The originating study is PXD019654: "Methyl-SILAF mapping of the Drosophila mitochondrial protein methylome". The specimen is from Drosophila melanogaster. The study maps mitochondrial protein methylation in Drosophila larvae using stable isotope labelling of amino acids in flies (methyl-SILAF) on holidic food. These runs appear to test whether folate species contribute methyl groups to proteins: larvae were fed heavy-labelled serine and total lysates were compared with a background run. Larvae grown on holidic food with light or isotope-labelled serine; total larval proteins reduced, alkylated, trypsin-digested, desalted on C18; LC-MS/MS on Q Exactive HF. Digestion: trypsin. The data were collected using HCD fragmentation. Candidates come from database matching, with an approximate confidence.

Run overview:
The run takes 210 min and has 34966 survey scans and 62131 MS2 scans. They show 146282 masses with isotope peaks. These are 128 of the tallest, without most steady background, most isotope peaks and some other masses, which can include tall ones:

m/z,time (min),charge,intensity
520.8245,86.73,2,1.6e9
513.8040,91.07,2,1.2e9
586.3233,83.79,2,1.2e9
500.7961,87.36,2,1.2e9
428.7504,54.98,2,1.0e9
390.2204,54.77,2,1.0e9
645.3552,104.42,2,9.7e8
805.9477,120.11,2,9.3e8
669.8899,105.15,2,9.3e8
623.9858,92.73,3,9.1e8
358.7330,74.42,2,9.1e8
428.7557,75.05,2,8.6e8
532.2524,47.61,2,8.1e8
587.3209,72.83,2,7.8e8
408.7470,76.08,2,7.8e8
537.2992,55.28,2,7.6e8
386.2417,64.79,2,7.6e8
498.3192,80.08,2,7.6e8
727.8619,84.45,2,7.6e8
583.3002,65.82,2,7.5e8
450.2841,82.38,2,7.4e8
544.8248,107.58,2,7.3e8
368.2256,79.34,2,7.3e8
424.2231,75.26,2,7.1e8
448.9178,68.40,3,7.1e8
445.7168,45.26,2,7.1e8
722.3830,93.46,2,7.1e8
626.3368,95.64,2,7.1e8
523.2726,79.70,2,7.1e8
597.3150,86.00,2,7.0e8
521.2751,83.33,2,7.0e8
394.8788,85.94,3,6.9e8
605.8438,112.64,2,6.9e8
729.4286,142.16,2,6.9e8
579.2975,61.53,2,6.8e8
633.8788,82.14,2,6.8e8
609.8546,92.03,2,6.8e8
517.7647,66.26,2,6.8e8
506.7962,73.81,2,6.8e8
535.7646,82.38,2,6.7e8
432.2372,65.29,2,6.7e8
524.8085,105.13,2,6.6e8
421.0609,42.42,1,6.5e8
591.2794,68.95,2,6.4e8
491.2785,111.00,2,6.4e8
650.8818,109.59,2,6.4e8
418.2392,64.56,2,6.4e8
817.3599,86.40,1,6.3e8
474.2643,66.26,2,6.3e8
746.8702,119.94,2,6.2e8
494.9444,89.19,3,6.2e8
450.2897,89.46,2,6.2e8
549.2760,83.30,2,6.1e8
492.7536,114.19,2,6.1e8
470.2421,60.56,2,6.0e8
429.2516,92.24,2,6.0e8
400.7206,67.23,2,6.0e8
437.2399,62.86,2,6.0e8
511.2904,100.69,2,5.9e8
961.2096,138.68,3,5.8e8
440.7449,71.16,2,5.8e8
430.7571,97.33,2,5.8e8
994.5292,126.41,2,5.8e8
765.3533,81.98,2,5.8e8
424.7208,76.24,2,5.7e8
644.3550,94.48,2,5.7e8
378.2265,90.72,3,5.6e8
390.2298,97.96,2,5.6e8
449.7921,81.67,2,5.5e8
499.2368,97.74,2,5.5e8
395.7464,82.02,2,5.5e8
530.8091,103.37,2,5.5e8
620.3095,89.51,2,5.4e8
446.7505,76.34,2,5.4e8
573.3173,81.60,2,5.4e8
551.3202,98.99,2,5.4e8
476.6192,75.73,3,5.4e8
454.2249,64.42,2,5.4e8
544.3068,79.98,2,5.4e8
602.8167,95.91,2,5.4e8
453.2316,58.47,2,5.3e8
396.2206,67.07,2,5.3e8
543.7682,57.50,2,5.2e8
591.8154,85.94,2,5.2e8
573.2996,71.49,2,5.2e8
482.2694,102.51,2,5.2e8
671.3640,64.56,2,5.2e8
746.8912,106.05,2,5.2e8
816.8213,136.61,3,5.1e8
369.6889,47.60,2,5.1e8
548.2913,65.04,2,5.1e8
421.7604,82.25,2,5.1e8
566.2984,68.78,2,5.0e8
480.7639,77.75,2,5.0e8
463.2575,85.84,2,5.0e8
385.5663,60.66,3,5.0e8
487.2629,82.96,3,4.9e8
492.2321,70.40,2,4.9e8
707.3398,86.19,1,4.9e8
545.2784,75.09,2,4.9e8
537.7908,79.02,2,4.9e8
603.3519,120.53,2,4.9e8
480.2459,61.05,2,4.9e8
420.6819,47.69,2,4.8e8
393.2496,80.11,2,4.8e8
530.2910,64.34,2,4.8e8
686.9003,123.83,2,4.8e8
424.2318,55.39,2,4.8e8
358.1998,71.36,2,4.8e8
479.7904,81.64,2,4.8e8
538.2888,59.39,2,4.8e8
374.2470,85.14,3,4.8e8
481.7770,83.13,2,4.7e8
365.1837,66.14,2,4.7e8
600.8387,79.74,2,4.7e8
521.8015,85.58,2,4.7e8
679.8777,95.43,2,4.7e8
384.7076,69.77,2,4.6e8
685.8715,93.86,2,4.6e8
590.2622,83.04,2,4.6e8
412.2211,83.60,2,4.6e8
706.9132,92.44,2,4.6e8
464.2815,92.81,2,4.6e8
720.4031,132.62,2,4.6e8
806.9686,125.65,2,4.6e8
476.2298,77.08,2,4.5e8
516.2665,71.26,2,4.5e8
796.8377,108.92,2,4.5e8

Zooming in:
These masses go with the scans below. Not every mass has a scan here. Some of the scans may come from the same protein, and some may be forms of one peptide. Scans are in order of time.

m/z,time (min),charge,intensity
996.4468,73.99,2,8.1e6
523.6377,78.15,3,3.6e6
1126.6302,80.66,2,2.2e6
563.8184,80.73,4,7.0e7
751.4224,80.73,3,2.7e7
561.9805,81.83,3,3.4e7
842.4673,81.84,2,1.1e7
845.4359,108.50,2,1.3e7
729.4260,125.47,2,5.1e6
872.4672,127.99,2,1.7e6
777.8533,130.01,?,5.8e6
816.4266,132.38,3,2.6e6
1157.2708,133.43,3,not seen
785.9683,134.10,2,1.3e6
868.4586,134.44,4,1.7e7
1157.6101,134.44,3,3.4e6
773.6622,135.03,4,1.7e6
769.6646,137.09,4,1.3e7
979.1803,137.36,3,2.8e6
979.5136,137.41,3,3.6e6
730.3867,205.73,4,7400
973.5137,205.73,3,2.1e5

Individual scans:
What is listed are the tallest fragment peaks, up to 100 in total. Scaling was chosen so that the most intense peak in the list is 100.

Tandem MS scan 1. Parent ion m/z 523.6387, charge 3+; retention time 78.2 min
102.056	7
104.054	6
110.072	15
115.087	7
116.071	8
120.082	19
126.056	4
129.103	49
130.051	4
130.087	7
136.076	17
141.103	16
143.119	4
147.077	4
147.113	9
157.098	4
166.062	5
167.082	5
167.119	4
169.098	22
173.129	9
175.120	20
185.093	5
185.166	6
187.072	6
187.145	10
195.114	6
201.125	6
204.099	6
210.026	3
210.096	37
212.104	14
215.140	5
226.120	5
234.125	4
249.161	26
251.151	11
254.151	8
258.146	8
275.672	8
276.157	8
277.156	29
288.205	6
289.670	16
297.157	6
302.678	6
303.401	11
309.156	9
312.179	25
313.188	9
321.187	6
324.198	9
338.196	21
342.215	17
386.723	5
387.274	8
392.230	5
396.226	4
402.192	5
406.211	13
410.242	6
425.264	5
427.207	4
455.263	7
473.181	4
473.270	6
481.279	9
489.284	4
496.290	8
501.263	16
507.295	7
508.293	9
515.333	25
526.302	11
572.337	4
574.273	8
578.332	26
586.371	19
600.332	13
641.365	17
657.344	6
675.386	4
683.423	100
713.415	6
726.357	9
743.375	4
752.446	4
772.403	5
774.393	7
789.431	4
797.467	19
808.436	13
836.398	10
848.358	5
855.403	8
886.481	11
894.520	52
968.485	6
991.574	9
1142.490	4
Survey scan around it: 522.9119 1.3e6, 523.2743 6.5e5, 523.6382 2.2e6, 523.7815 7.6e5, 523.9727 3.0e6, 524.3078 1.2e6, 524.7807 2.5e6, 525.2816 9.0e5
Best hit: PSKPAPPPNPAQVLR [high]
Interpreted peaks: 683.423 is y(6)+ | 894.520 is y(8)+ | 578.332 is b(6)+ | 515.333 is y(4)+ | 338.196 is b(7)++ | 175.120 is y(1)+ | 797.467 is y(7)+ | 586.371 is y(5)+ | 342.215 is y(6)++ | 289.670 is b(6)++ | 406.211 is internal-PPPN | 886.481 is b(9)+ | 481.279 is b(5)+ | 313.188 is b(3)+ | 991.574 is y(9)+ | 309.156 is internal-PPN | 387.274 is y(3)+ | 496.290 is y(9)++ | 297.157 is internal-PAQ | 410.242 is b(4)+ | 288.205 is y(2)+ | 392.230 is b(4)-H2O+ | 386.723 is b(8)++ | 167.082 is b(2)-H2O+ | 185.093 is b(2)+ | 157.098 is b(3)++ | 675.386 is b(7)+ | 396.226 is internal-PAQV

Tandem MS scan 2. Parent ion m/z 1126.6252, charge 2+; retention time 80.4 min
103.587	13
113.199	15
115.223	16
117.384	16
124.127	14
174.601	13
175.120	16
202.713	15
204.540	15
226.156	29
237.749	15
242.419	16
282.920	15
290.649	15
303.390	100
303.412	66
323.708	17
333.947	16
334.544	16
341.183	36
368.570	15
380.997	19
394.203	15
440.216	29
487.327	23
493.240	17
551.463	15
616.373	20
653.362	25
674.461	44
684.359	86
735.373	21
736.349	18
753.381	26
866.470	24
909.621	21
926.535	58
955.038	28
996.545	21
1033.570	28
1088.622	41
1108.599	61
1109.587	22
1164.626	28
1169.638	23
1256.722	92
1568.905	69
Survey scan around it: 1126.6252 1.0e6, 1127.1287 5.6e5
Compared with scan 1, this peptide measures about 683.34 Da heavier. Recurring here: that scan's y(1)+. Shifted by that mass: that scan's b(3)+ to 996.545 (b(9)+ here), b(5)+ to 1164.626 (b(11)+ here).
Best hit: ITEPKDPSKPAPPPNPAQVLR [fairly high]
Interpreted peaks: 1256.722 is y(12)+ | 684.359 is b(6)+ | 1568.905 is y(15)+ | 1088.622 is y(10)+ | 341.183 is internal-PKD | 955.038 is y(18)++ | 1164.626 is b(11)+ | 653.362 is internal-PKDPSK | 996.545 is b(9)+ | 175.120 is y(1)+

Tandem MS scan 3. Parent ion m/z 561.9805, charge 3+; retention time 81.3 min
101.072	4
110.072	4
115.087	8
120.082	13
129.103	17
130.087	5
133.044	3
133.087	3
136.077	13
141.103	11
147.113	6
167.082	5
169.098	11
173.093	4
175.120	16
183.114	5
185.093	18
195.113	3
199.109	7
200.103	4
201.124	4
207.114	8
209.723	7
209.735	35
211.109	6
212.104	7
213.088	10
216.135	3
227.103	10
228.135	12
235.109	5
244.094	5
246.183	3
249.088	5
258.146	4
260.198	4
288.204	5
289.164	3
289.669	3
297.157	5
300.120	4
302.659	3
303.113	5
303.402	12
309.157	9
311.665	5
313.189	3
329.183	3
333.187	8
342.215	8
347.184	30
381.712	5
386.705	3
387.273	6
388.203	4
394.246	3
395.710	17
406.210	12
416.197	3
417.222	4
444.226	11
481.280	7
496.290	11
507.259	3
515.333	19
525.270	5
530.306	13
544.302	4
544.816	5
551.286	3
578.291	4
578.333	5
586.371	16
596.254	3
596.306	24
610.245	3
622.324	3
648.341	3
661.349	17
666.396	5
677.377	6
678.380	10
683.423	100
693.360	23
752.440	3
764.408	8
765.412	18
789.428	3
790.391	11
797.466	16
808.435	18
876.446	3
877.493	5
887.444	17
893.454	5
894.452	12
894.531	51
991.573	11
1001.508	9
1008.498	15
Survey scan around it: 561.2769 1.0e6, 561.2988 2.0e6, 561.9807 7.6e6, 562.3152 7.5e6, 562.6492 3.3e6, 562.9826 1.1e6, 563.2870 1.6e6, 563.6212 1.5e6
Compared with scan 1, this peptide measures about 115.03 Da heavier. The peaks in common include scan 1's y(3)+, y(4)+, y(5)+, y(6)+, y(6)++, y(7)+, y(9)+ and y(9)++. Shifted by that mass, divided by the ion's charge: that scan's b(2)+ to 300.120 (b(3)+ here), b(4)+ to 525.270 (b(5)+ here), b(5)+ to 596.306 (b(6)+ here), b(6)+ to 693.360 (b(7)+ here), b(6)++ to 347.184 (b(7)++ here).
Best hit: DPSKPAPPPNPAQVLR [high]
Interpreted peaks: 683.423 is y(6)+ | 347.184 is b(7)++ | 596.306 is b(6)+ | 693.360 is b(7)+ | 515.333 is y(4)+ | 185.093 is a(2)+ | 395.710 is b(8)++ | 797.466 is y(7)+ | 586.371 is y(5)+ | 175.120 is y(1)+ | 406.210 is internal-PPPN | 228.135 is internal-QV | 169.098 is internal-PA | 496.290 is y(9)++ | 991.573 is y(9)+ | 141.103 is internal-PA-CO | 213.088 is b(2)+ | 1001.508 is b(10)+ | 309.157 is internal-PPN | 342.215 is y(6)++ | 481.280 is internal-PSKPA | 212.104 is internal-PN | 387.273 is y(3)+ | 666.396 is y(6)-NH3+ | 877.493 is y(8)-NH3+ | 578.333 is internal-PSKPAP | 297.157 is internal-PAQ | 525.270 is b(5)+ | 544.816 is y(10)++ | 288.204 is y(2)+ | 300.120 is b(3)+ | 578.291 is b(6)-H2O+ | 200.103 is internal-AQ | 101.072 is imm. Q | 507.259 is b(5)-H2O+ | 394.246 is internal-KPAP | 195.113 is internal-PP | 216.135 is internal-SK | 313.189 is internal-PSK | 386.705 is b(8)-H2O++

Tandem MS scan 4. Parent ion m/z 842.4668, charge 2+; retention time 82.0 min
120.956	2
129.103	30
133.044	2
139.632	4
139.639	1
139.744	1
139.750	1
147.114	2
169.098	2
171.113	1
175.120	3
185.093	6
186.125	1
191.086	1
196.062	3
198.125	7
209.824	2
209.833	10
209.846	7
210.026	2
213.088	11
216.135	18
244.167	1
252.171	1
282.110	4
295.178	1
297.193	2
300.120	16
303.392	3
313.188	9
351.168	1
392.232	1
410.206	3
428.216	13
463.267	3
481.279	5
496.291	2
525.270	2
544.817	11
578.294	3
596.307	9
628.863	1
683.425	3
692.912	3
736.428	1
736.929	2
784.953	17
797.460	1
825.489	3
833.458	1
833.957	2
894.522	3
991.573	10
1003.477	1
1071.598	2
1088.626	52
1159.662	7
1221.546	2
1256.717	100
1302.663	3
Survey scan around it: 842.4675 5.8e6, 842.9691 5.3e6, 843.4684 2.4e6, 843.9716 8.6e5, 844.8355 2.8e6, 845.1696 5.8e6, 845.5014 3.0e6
Same neutral mass as scan 3, at another charge. The peaks in common include that scan's b(5)+, b(6)+, y(1)+, y(6)+, y(7)+, y(9)+, y(9)++ and y(10)++.
Best hit: DPSKPAPPPNPAQVLR [high]
Interpreted peaks: 1256.717 is y(12)+ | 1088.626 is y(10)+ | 216.135 is internal-SK | 784.953 is y(15)++ | 300.120 is b(3)+ | 428.216 is b(4)+ | 544.817 is y(10)++ | 213.088 is b(2)+ | 991.573 is y(9)+ | 313.188 is internal-PSK | 596.307 is b(6)+ | 198.125 is internal-SK-H2O | 1159.662 is y(11)+ | 185.093 is a(2)+ | 481.279 is internal-PSKPA | 282.110 is b(3)-H2O+ | 578.294 is b(6)-H2O+ | 692.912 is y(13)++ | 175.120 is y(1)+ | 894.522 is y(8)+ | 410.206 is b(4)-H2O+ | 683.425 is y(6)+ | 169.098 is internal-PA | 297.193 is internal-KPA | 833.957 is precursor-NH3++ | 525.270 is b(5)+ | 1071.598 is y(10)-NH3+ | 736.929 is y(14)++ iso1 | 496.291 is y(9)++ | 736.428 is y(14)++ | 628.863 is y(12)++ | 797.460 is y(7)+ | 833.458 is precursor-H2O++ | 295.178 is internal-PSK-H2O

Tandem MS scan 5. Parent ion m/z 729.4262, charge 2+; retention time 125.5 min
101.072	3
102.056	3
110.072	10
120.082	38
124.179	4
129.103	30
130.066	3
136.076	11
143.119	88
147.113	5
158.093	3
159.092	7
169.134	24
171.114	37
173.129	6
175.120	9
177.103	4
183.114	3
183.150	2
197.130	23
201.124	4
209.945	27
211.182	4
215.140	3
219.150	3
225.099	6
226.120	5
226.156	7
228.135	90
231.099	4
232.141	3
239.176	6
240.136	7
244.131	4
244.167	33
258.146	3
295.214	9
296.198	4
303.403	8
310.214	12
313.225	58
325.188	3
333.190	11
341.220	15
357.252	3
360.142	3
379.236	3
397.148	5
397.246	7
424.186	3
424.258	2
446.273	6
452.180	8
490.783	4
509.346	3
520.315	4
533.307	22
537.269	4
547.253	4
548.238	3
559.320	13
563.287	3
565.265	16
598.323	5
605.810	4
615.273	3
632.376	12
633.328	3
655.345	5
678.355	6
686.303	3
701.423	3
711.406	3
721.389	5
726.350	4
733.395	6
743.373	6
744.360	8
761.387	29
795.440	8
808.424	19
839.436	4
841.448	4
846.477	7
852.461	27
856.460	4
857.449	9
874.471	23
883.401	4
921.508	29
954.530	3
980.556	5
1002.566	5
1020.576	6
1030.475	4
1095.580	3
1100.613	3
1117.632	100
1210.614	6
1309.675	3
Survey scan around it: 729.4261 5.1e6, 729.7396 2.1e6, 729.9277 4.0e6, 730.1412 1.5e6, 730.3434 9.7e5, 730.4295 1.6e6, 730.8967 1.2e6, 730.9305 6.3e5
Best hit: GIGIPVLSSNYIPK [high]
Interpreted peaks: 1117.632 is y(10)+ | 228.135 is b(3)+ | 143.119 is a(2)+ | 313.225 is a(4)+ | 171.114 is b(2)+ | 244.167 is y(2)+ | 129.103 is y(1)-H2O+ | 921.508 is y(8)+ | 169.134 is internal-PV-CO | 197.130 is internal-PV | 808.424 is y(7)+ | 341.220 is b(4)+ | 559.320 is y(10)++ | 310.214 is internal-IPV | 136.076 is imm. Y | 452.180 is internal-SSNY | 226.156 is y(2)-H2O+ | 397.246 is internal-PVLS | 1020.576 is y(9)+ | 173.129 is internal-LS-CO | 721.389 is y(6)+ | 1002.566 is y(9)-H2O+ | 598.323 is internal-PVLSSN | 147.113 is y(1)+ | 201.124 is internal-LS | 520.315 is y(4)+ | 183.114 is internal-LS-H2O | 1100.613 is y(10)-NH3+ | 357.252 is y(3)+

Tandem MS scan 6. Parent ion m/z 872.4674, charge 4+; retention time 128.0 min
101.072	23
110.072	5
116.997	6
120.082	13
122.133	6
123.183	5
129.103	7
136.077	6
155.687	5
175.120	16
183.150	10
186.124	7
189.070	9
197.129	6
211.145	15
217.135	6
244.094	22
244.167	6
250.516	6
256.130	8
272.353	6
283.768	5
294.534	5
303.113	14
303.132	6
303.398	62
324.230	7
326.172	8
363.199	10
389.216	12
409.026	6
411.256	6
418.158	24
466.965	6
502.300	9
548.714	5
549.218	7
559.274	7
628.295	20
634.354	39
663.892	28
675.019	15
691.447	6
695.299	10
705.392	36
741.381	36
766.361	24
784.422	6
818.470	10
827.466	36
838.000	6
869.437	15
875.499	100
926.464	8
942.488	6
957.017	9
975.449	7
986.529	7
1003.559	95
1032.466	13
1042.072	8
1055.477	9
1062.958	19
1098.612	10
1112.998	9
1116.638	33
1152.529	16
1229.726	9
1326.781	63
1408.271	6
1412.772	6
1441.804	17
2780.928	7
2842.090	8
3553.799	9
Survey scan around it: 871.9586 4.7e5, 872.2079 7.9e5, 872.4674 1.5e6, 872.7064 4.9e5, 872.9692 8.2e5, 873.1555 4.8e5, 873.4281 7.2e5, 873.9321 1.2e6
Best hit: GMNVM(ox)LQSENGILGLGPFPTKDKVDPDLINAGK at M+2 [low] or GMNVM(ox)LQSEN(deam)GILGLGPFPTKDKVDPDLINAGK at M+1 [very low]
The 1 Da shift has two readings: isotope or deamidation.
Interpreted peaks (top candidate): 827.466 is y(8)+ | 101.072 is imm. Q | 303.113 is b(3)+ | 120.082 is imm. F | 389.216 is y(4)+ | 502.300 is y(5)+ | 189.070 is b(2)+ | 549.218 is b(5)+ | 129.103 is y(1)-H2O+ | 186.124 is y(2)-H2O+ | 942.488 is y(9)+ | 1412.772 is y(13)+

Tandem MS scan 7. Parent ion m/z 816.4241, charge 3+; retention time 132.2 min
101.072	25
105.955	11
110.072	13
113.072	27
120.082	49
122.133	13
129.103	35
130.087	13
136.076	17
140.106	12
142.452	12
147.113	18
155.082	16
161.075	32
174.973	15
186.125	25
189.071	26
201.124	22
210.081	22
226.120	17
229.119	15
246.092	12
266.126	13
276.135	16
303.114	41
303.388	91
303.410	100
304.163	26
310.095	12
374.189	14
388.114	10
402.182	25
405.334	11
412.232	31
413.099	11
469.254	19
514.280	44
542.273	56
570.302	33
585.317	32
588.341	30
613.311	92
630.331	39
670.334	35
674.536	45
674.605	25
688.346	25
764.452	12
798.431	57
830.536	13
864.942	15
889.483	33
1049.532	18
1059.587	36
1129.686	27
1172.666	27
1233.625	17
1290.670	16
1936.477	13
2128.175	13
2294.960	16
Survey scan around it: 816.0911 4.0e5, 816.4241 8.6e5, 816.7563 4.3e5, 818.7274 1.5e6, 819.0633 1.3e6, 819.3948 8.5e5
Best hit: GMNVMLQSENGILGLGPFPTKDK at M+1 [medium] or GMNVMLQSEN(deam)GILGLGPFPTKDK [very low]
The 1 Da shift has two readings: isotope or deamidation.
Interpreted peaks (top candidate): 120.082 is imm. F | 303.114 is b(3)+ | 1059.587 is y(10)+ | 129.103 is y(1)-H2O+ | 889.483 is y(8)+ | 161.075 is a(2)+ | 588.341 is y(5)+ | 1172.666 is y(11)+ | 189.071 is b(2)+ | 402.182 is b(4)+ | 101.072 is imm. Q | 147.113 is y(1)+ | 374.189 is a(4)+ | 130.087 is y(1)-NH3+

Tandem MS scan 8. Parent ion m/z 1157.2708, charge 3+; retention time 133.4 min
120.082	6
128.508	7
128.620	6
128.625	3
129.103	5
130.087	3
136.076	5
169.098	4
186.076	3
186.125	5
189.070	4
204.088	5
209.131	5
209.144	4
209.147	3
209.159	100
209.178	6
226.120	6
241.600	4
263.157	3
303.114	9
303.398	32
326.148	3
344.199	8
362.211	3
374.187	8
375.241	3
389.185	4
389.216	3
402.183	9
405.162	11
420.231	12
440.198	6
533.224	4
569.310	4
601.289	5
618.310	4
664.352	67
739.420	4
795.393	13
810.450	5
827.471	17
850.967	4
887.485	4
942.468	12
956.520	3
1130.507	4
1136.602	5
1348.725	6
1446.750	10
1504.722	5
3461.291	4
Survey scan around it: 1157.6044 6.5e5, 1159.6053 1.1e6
Best hit: GMNVMLQSEN(deam)GILGLGPFPTKDKVDPDLINAGK [fairly high]
Interpreted peaks: 827.471 is y(8)+ | 402.183 is b(4)+ | 303.114 is b(3)+ | 374.187 is a(4)+ | 1348.725 is y(26)++ | 120.082 is imm. F | 129.103 is y(1)-H2O+ | 186.125 is y(2)-H2O+ | 533.224 is b(5)+ | 189.070 is b(2)+ | 956.520 is y(18)++ | 389.216 is y(4)+ | 130.087 is y(1)-NH3+

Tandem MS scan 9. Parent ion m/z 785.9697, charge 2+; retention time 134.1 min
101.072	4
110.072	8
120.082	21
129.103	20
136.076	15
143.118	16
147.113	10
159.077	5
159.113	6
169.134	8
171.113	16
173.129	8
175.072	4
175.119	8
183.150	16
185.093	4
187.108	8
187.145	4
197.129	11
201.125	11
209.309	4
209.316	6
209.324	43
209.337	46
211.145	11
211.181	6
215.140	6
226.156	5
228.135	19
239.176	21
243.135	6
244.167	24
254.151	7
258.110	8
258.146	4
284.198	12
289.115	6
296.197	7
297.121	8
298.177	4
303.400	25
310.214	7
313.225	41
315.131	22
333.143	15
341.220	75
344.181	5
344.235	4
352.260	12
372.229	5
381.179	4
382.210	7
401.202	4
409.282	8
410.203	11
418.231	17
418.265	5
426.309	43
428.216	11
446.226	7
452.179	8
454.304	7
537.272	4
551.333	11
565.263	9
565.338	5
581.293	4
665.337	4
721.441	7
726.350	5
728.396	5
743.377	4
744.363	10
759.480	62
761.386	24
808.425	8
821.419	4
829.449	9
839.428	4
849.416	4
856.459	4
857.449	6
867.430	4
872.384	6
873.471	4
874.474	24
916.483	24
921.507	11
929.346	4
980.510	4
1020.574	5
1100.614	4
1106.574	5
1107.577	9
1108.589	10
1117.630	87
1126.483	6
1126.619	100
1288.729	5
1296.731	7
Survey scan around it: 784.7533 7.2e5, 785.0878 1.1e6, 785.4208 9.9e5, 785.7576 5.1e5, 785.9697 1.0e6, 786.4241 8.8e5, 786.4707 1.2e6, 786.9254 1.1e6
Against scan 5, the neutral mass is about 113.09 Da heavier. The peaks in common include scan 5's y(1)+, y(2)+, y(7)+, y(8)+, y(9)+ and y(10)+. Moved by the same mass: that scan's b(2)+ to 284.198 (b(3)+ here), b(3)+ to 341.220 (b(4)+ here), b(4)+ to 454.304 (b(5)+ here).
Best hit: LGIGIPVLSSNYIPK [high]
Interpreted peaks: 1117.630 is y(10)+ | 341.220 is b(4)+ | 426.309 is a(5)+ | 313.225 is a(4)+ | 244.167 is y(2)+ | 129.103 is y(1)-H2O+ | 228.135 is internal-GIG | 143.118 is a(2)+ | 171.113 is b(2)+ | 136.076 is imm. Y | 284.198 is b(3)+ | 921.507 is y(8)+ | 147.113 is y(1)+ | 808.425 is y(7)+ | 452.179 is internal-SSNY | 454.304 is b(5)+ | 310.214 is internal-IPV | 289.115 is internal-SSN | 226.156 is y(2)-H2O+ | 1020.574 is y(9)+

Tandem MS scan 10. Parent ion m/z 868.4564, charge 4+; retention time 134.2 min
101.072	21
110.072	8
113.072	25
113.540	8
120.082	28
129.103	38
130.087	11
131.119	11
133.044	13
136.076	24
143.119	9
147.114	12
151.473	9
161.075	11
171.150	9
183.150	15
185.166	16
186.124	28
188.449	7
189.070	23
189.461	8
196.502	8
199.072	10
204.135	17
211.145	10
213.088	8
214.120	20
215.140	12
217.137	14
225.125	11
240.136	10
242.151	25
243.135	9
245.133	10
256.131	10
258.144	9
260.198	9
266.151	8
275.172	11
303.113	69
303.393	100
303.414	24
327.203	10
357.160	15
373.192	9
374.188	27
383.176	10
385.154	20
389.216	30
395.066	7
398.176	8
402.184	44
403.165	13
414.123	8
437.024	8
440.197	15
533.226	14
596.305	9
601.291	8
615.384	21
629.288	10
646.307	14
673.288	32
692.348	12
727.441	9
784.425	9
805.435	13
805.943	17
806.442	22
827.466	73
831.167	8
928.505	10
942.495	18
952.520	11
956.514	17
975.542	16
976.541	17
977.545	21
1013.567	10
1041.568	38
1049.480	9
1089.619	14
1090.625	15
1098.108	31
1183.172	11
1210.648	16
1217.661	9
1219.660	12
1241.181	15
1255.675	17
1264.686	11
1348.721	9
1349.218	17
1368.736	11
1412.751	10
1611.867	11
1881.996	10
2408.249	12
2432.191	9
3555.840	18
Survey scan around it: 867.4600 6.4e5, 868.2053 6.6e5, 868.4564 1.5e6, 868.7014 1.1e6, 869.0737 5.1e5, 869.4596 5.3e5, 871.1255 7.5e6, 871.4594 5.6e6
Best hit: GMNVMLQSEN(deam)GILGLGPFPTKDKVDPDLINAGK at M+1 [fairly high]
Interpreted peaks: 827.466 is y(8)+ | 303.113 is b(3)+ | 402.184 is b(4)+ | 129.103 is y(1)-H2O+ | 1041.568 is y(10)+ | 1098.108 is y(21)++ | 389.216 is y(4)+ | 186.124 is y(2)-H2O+ | 120.082 is imm. F | 374.188 is a(4)+ | 189.070 is b(2)+ | 806.442 is y(15)++ iso1 | 101.072 is imm. Q | 615.384 is y(6)+ | 385.154 is b(4)-NH3+ | 942.495 is y(9)+ | 204.135 is y(2)+ | 805.943 is y(15)++ | 956.514 is y(18)++ | 1349.218 is y(26)++ iso1 | 533.226 is b(5)+ | 646.307 is b(6)+ | 147.114 is y(1)+ | 1183.172 is y(23)++ | 130.087 is y(1)-NH3+ | 275.172 is y(3)+ | 161.075 is a(2)+ | 327.203 is internal-PTK | 629.288 is b(6)-NH3+ | 1348.721 is y(26)++ | 373.192 is internal-MLQ | 258.144 is y(3)-NH3+

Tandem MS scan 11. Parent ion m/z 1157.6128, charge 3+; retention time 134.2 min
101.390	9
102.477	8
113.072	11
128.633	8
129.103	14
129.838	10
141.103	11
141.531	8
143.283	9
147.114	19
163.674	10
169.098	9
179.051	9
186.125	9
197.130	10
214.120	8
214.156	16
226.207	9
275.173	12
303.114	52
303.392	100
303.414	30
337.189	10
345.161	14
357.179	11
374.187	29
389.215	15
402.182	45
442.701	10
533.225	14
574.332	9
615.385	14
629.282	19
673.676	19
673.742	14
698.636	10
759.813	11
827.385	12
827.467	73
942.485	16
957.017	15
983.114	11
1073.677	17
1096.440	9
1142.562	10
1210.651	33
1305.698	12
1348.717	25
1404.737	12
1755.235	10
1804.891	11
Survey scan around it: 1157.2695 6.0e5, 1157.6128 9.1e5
Best hit: GMNVMLQSEN(deam)GILGLGPFPTKDKVDPDLINAGK at M+1 [low] or GMNVMLQSENGILGLGPFPTKDKVDPDLINAGK at M+2 [very low]
The 1 Da shift has two readings: isotope or deamidation.
Interpreted peaks (top candidate): 827.467 is y(8)+ | 303.114 is b(3)+ | 402.182 is b(4)+ | 374.187 is a(4)+ | 1348.717 is y(26)++ | 629.282 is b(6)-NH3+ | 147.114 is y(1)+ | 942.485 is y(9)+ | 389.215 is y(4)+ | 615.385 is y(6)+ | 345.161 is internal-MNV | 129.103 is y(1)-H2O+ | 533.225 is b(5)+ | 275.173 is y(3)+ | 1142.562 is b(22)-NH3++ | 186.125 is y(2)-H2O+

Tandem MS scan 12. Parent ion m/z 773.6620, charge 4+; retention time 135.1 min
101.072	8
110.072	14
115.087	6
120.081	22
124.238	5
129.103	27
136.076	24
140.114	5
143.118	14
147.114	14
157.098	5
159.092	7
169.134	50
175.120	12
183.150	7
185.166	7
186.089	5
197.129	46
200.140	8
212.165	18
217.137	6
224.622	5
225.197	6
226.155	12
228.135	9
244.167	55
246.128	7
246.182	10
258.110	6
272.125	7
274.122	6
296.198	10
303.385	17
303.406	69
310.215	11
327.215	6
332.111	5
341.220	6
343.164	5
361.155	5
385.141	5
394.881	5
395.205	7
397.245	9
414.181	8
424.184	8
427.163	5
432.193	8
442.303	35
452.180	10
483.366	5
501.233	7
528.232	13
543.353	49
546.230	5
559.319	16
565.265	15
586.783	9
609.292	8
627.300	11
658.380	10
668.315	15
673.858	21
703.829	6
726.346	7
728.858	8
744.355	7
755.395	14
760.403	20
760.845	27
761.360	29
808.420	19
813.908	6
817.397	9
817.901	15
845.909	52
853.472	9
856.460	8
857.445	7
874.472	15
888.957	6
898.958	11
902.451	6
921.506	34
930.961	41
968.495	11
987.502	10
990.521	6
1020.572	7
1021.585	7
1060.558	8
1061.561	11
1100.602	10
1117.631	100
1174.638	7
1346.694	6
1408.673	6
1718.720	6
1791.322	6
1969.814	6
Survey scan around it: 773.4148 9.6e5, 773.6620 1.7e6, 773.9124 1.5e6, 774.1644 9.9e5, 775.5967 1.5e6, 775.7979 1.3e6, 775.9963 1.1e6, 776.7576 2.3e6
Best hit: RVALEFHDGM(ox)YANLGIGIPVLSSNYIPK at M+1 [high]
Interpreted peaks: 1117.631 is y(10)+ | 244.167 is y(2)+ | 845.909 is b(15)++ | 930.961 is b(17)++ | 921.506 is y(8)+ | 129.103 is y(1)-H2O+ | 136.076 is imm. Y | 120.081 is imm. F | 808.420 is y(7)+ | 559.319 is y(10)++ | 817.901 is b(14)++ iso1 | 668.315 is b(11)++ | 147.114 is y(1)+ | 110.072 is imm. H | 226.155 is y(2)-H2O+ | 968.495 is b(8)+ | 310.215 is internal-IPV | 452.180 is internal-SSNY | 987.502 is b(18)++ | 1100.602 is y(10)-NH3+ | 817.397 is b(14)++ | 853.472 is b(7)+ | 586.783 is b(10)++ | 228.135 is internal-GIG | 397.245 is internal-PVLS | 414.181 is internal-EFH | 1020.572 is y(9)+ | 902.451 is b(16)++ | 703.829 is b(12)++ | 341.220 is internal-LGIG | 327.215 is b(3)+

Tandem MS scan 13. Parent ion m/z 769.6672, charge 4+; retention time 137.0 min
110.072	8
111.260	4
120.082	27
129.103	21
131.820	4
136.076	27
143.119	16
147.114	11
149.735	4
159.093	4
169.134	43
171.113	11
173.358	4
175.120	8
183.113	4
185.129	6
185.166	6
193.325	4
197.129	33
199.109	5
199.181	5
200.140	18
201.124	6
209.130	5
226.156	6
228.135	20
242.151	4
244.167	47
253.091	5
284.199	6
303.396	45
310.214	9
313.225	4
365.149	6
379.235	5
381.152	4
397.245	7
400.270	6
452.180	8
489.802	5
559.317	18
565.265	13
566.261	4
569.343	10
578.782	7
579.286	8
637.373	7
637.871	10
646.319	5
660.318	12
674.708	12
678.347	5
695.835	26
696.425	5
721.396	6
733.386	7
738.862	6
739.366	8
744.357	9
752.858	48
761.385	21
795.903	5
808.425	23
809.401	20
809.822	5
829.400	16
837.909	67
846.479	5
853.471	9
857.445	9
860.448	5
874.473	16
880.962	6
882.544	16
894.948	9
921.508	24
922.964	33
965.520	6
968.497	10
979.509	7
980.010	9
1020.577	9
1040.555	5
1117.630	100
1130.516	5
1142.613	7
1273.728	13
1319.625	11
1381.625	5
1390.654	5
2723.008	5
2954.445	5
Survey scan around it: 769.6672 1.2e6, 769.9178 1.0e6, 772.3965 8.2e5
Best hit: RVALEFHDGMYANLGIGIPVLSSNYIPK at M+1 [high]
Interpreted peaks: 1117.630 is y(10)+ | 837.909 is b(15)++ | 752.858 is b(13)++ | 244.167 is y(2)+ | 169.134 is internal-PV-CO | 922.964 is b(17)++ | 197.129 is internal-PV | 120.082 is imm. F | 136.076 is imm. Y | 695.835 is b(12)++ | 921.508 is y(8)+ | 808.425 is y(7)+ | 129.103 is y(1)-H2O+ | 809.401 is b(14)++ | 228.135 is internal-NL | 200.140 is internal-NL-CO | 559.317 is y(10)++ | 143.119 is internal-VA-CO | 829.400 is b(15)-NH3++ | 660.318 is b(11)++ | 171.113 is internal-VA | 1319.625 is b(11)+ | 147.114 is y(1)+ | 968.497 is b(8)+ | 569.343 is b(5)+ | 853.471 is b(7)+ | 1020.577 is y(9)+ | 980.010 is b(18)++ iso1 | 310.214 is internal-IPV | 452.180 is internal-SSNY | 579.286 is b(10)++ iso1 | 110.072 is imm. H | 397.245 is internal-PVLS | 578.782 is b(10)++ | 979.509 is b(18)++ | 226.156 is y(2)-H2O+ | 365.149 is internal-SNY | 185.129 is internal-AL | 721.396 is y(6)+ | 284.199 is internal-VAL | 201.124 is internal-LS | 1390.654 is b(12)+ | 183.113 is internal-LS-H2O

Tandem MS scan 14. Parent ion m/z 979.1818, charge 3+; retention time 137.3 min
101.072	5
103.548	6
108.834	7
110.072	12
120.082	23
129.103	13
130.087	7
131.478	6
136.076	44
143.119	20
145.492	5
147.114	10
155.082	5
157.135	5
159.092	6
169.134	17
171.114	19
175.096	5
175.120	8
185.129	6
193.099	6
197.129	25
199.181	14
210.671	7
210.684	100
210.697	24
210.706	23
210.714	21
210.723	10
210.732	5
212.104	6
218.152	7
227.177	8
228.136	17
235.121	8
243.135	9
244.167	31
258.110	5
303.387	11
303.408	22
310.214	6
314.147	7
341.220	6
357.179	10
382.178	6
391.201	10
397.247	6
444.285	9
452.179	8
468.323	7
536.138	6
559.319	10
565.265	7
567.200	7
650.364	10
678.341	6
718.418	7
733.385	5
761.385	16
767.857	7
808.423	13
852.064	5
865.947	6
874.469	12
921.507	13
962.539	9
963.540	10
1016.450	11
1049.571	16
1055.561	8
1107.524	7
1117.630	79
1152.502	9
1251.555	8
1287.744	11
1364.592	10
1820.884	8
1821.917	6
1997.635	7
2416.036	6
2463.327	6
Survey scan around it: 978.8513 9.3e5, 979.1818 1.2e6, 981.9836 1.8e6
Best hit: VALEFHDGM(ox)YANLGIGIPVLSSNYIPK at M+1 [fairly high]
Interpreted peaks: 1117.630 is y(10)+ | 136.076 is imm. Y | 244.167 is y(2)+ | 120.082 is imm. F | 143.119 is a(2)+ | 171.114 is b(2)+ | 228.136 is internal-GIG | 808.423 is y(7)+ | 921.507 is y(8)+ | 129.103 is y(1)-H2O+ | 110.072 is imm. H | 1287.744 is y(12)+ | 1016.450 is b(9)+ | 391.201 is internal-NYI | 559.319 is y(10)++ | 1364.592 is b(12)+ | 147.114 is y(1)+ | 452.179 is internal-SSNY | 767.857 is b(14)++ | 130.087 is y(1)-NH3+ | 310.214 is internal-IPV | 341.220 is internal-LGIG | 397.247 is internal-PVLS

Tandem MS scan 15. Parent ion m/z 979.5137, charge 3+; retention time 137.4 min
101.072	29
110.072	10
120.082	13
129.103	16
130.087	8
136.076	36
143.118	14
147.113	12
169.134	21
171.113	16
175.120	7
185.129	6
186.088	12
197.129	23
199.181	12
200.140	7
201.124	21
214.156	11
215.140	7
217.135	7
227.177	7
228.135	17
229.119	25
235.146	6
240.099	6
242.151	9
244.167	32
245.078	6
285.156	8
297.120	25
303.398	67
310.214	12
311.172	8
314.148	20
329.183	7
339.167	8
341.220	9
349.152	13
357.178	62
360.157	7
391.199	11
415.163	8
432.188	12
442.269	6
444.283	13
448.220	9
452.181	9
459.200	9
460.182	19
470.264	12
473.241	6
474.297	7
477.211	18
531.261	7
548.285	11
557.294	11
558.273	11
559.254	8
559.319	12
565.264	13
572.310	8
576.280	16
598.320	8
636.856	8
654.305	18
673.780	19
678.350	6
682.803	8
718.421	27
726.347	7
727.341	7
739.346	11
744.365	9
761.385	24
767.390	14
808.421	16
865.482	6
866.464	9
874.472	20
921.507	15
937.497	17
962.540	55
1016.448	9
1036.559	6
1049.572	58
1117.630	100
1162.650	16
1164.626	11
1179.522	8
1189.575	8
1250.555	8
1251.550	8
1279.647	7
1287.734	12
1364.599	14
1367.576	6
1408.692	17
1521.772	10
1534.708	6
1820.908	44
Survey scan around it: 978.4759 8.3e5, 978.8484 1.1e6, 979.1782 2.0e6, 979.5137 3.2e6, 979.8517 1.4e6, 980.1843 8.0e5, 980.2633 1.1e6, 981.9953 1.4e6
Best hit: VALEFHDGM(ox)YANLGIGIPVLSSNYIPK at M+2 [high]
Interpreted peaks: 1117.630 is y(10)+ | 136.076 is imm. Y | 244.167 is y(2)+ | 228.135 is internal-GIG | 171.113 is b(2)+ | 808.421 is y(7)+ | 129.103 is y(1)-H2O+ | 921.507 is y(8)+ | 143.118 is a(2)+ | 1364.599 is b(12)+ | 349.152 is internal-YAN | 120.082 is imm. F | 147.113 is y(1)+ | 559.319 is y(10)++ | 1287.734 is y(12)+ | 310.214 is internal-IPV | 739.346 is b(13)++ | 391.199 is internal-NYI | 110.072 is imm. H | 1016.448 is b(9)+ | 452.181 is internal-SSNY | 341.220 is internal-LGIG | 130.087 is y(1)-NH3+ | 285.156 is internal-NLG | 1251.550 is b(11)+ iso1 | 598.320 is internal-PVLSSN | 682.803 is b(12)++ | 1179.522 is b(10)+ | 1250.555 is b(11)+ | 1534.708 is b(14)+

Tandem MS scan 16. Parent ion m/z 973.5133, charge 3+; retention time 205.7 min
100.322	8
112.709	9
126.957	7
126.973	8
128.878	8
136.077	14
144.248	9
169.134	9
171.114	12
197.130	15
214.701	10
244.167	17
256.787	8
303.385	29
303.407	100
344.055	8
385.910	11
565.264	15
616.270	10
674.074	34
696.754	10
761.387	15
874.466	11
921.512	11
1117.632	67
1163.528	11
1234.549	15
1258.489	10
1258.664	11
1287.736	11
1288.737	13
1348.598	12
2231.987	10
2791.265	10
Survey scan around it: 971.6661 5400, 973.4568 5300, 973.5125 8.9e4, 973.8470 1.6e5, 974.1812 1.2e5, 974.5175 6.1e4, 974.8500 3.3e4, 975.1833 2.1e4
Relative to scan 9, the neutral mass is about 1347.59 Da heavier. Recurring here: that scan's y(2)+, y(8)+ and y(10)+.
Best hit: VALEFHDGMYANLGIGIPVLSSNYIPK [fairly high]
Interpreted peaks: 1117.632 is y(10)+ | 244.167 is y(2)+ | 1234.549 is b(11)+ | 136.077 is imm. Y | 1288.737 is y(12)+ iso1 | 1348.598 is b(12)+ | 171.114 is b(2)+ | 1163.528 is b(10)+ | 1287.736 is y(12)+ | 921.512 is y(8)+

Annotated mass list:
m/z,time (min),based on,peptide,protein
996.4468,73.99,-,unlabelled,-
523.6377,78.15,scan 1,PSKPAPPPNPAQVLR,Scot
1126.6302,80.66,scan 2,ITEPKDPSKPAPPPNPAQVLR,Scot
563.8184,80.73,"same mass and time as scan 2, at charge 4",ITEPKDPSKPAPPPNPAQVLR,Scot
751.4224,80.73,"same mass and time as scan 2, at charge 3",ITEPKDPSKPAPPPNPAQVLR,Scot
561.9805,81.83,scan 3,DPSKPAPPPNPAQVLR,Scot
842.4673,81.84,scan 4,DPSKPAPPPNPAQVLR,Scot
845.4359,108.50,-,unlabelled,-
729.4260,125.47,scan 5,GIGIPVLSSNYIPK,Scot
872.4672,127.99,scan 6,GMNVM(ox)LQSENGILGLGPFPTKDKVDPDLINAGK at M+2 (uncertain),Scot
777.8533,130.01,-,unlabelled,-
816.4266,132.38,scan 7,GMNVMLQSENGILGLGPFPTKDK at M+1 (uncertain),Scot
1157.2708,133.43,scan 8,GMNVMLQSEN(deam)GILGLGPFPTKDKVDPDLINAGK,Scot
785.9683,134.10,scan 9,LGIGIPVLSSNYIPK,Scot
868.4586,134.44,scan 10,GMNVMLQSEN(deam)GILGLGPFPTKDKVDPDLINAGK at M+1,Scot
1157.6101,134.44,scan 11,GMNVMLQSEN(deam)GILGLGPFPTKDKVDPDLINAGK at M+1 (uncertain),Scot
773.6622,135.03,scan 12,RVALEFHDGM(ox)YANLGIGIPVLSSNYIPK at M+1,Scot
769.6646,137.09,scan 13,RVALEFHDGMYANLGIGIPVLSSNYIPK at M+1,Scot
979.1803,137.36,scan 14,VALEFHDGM(ox)YANLGIGIPVLSSNYIPK at M+1,Scot
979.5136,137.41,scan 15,VALEFHDGM(ox)YANLGIGIPVLSSNYIPK at M+2,Scot
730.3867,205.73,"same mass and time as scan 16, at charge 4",VALEFHDGMYANLGIGIPVLSSNYIPK,Scot
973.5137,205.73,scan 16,VALEFHDGMYANLGIGIPVLSSNYIPK,Scot

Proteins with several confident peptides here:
- Scans 1, 2, 3, 4, 5, 6, 7, 8, 9, 10, 11, 12, 13, 14, 15 and 16: 9 peptides of Succinyl-CoA:3-ketoacid-coenzyme A transferase, mitochondrial (Scot, Q9W058). These scans cover residues 278-298 and 304-364 of its 516 residues.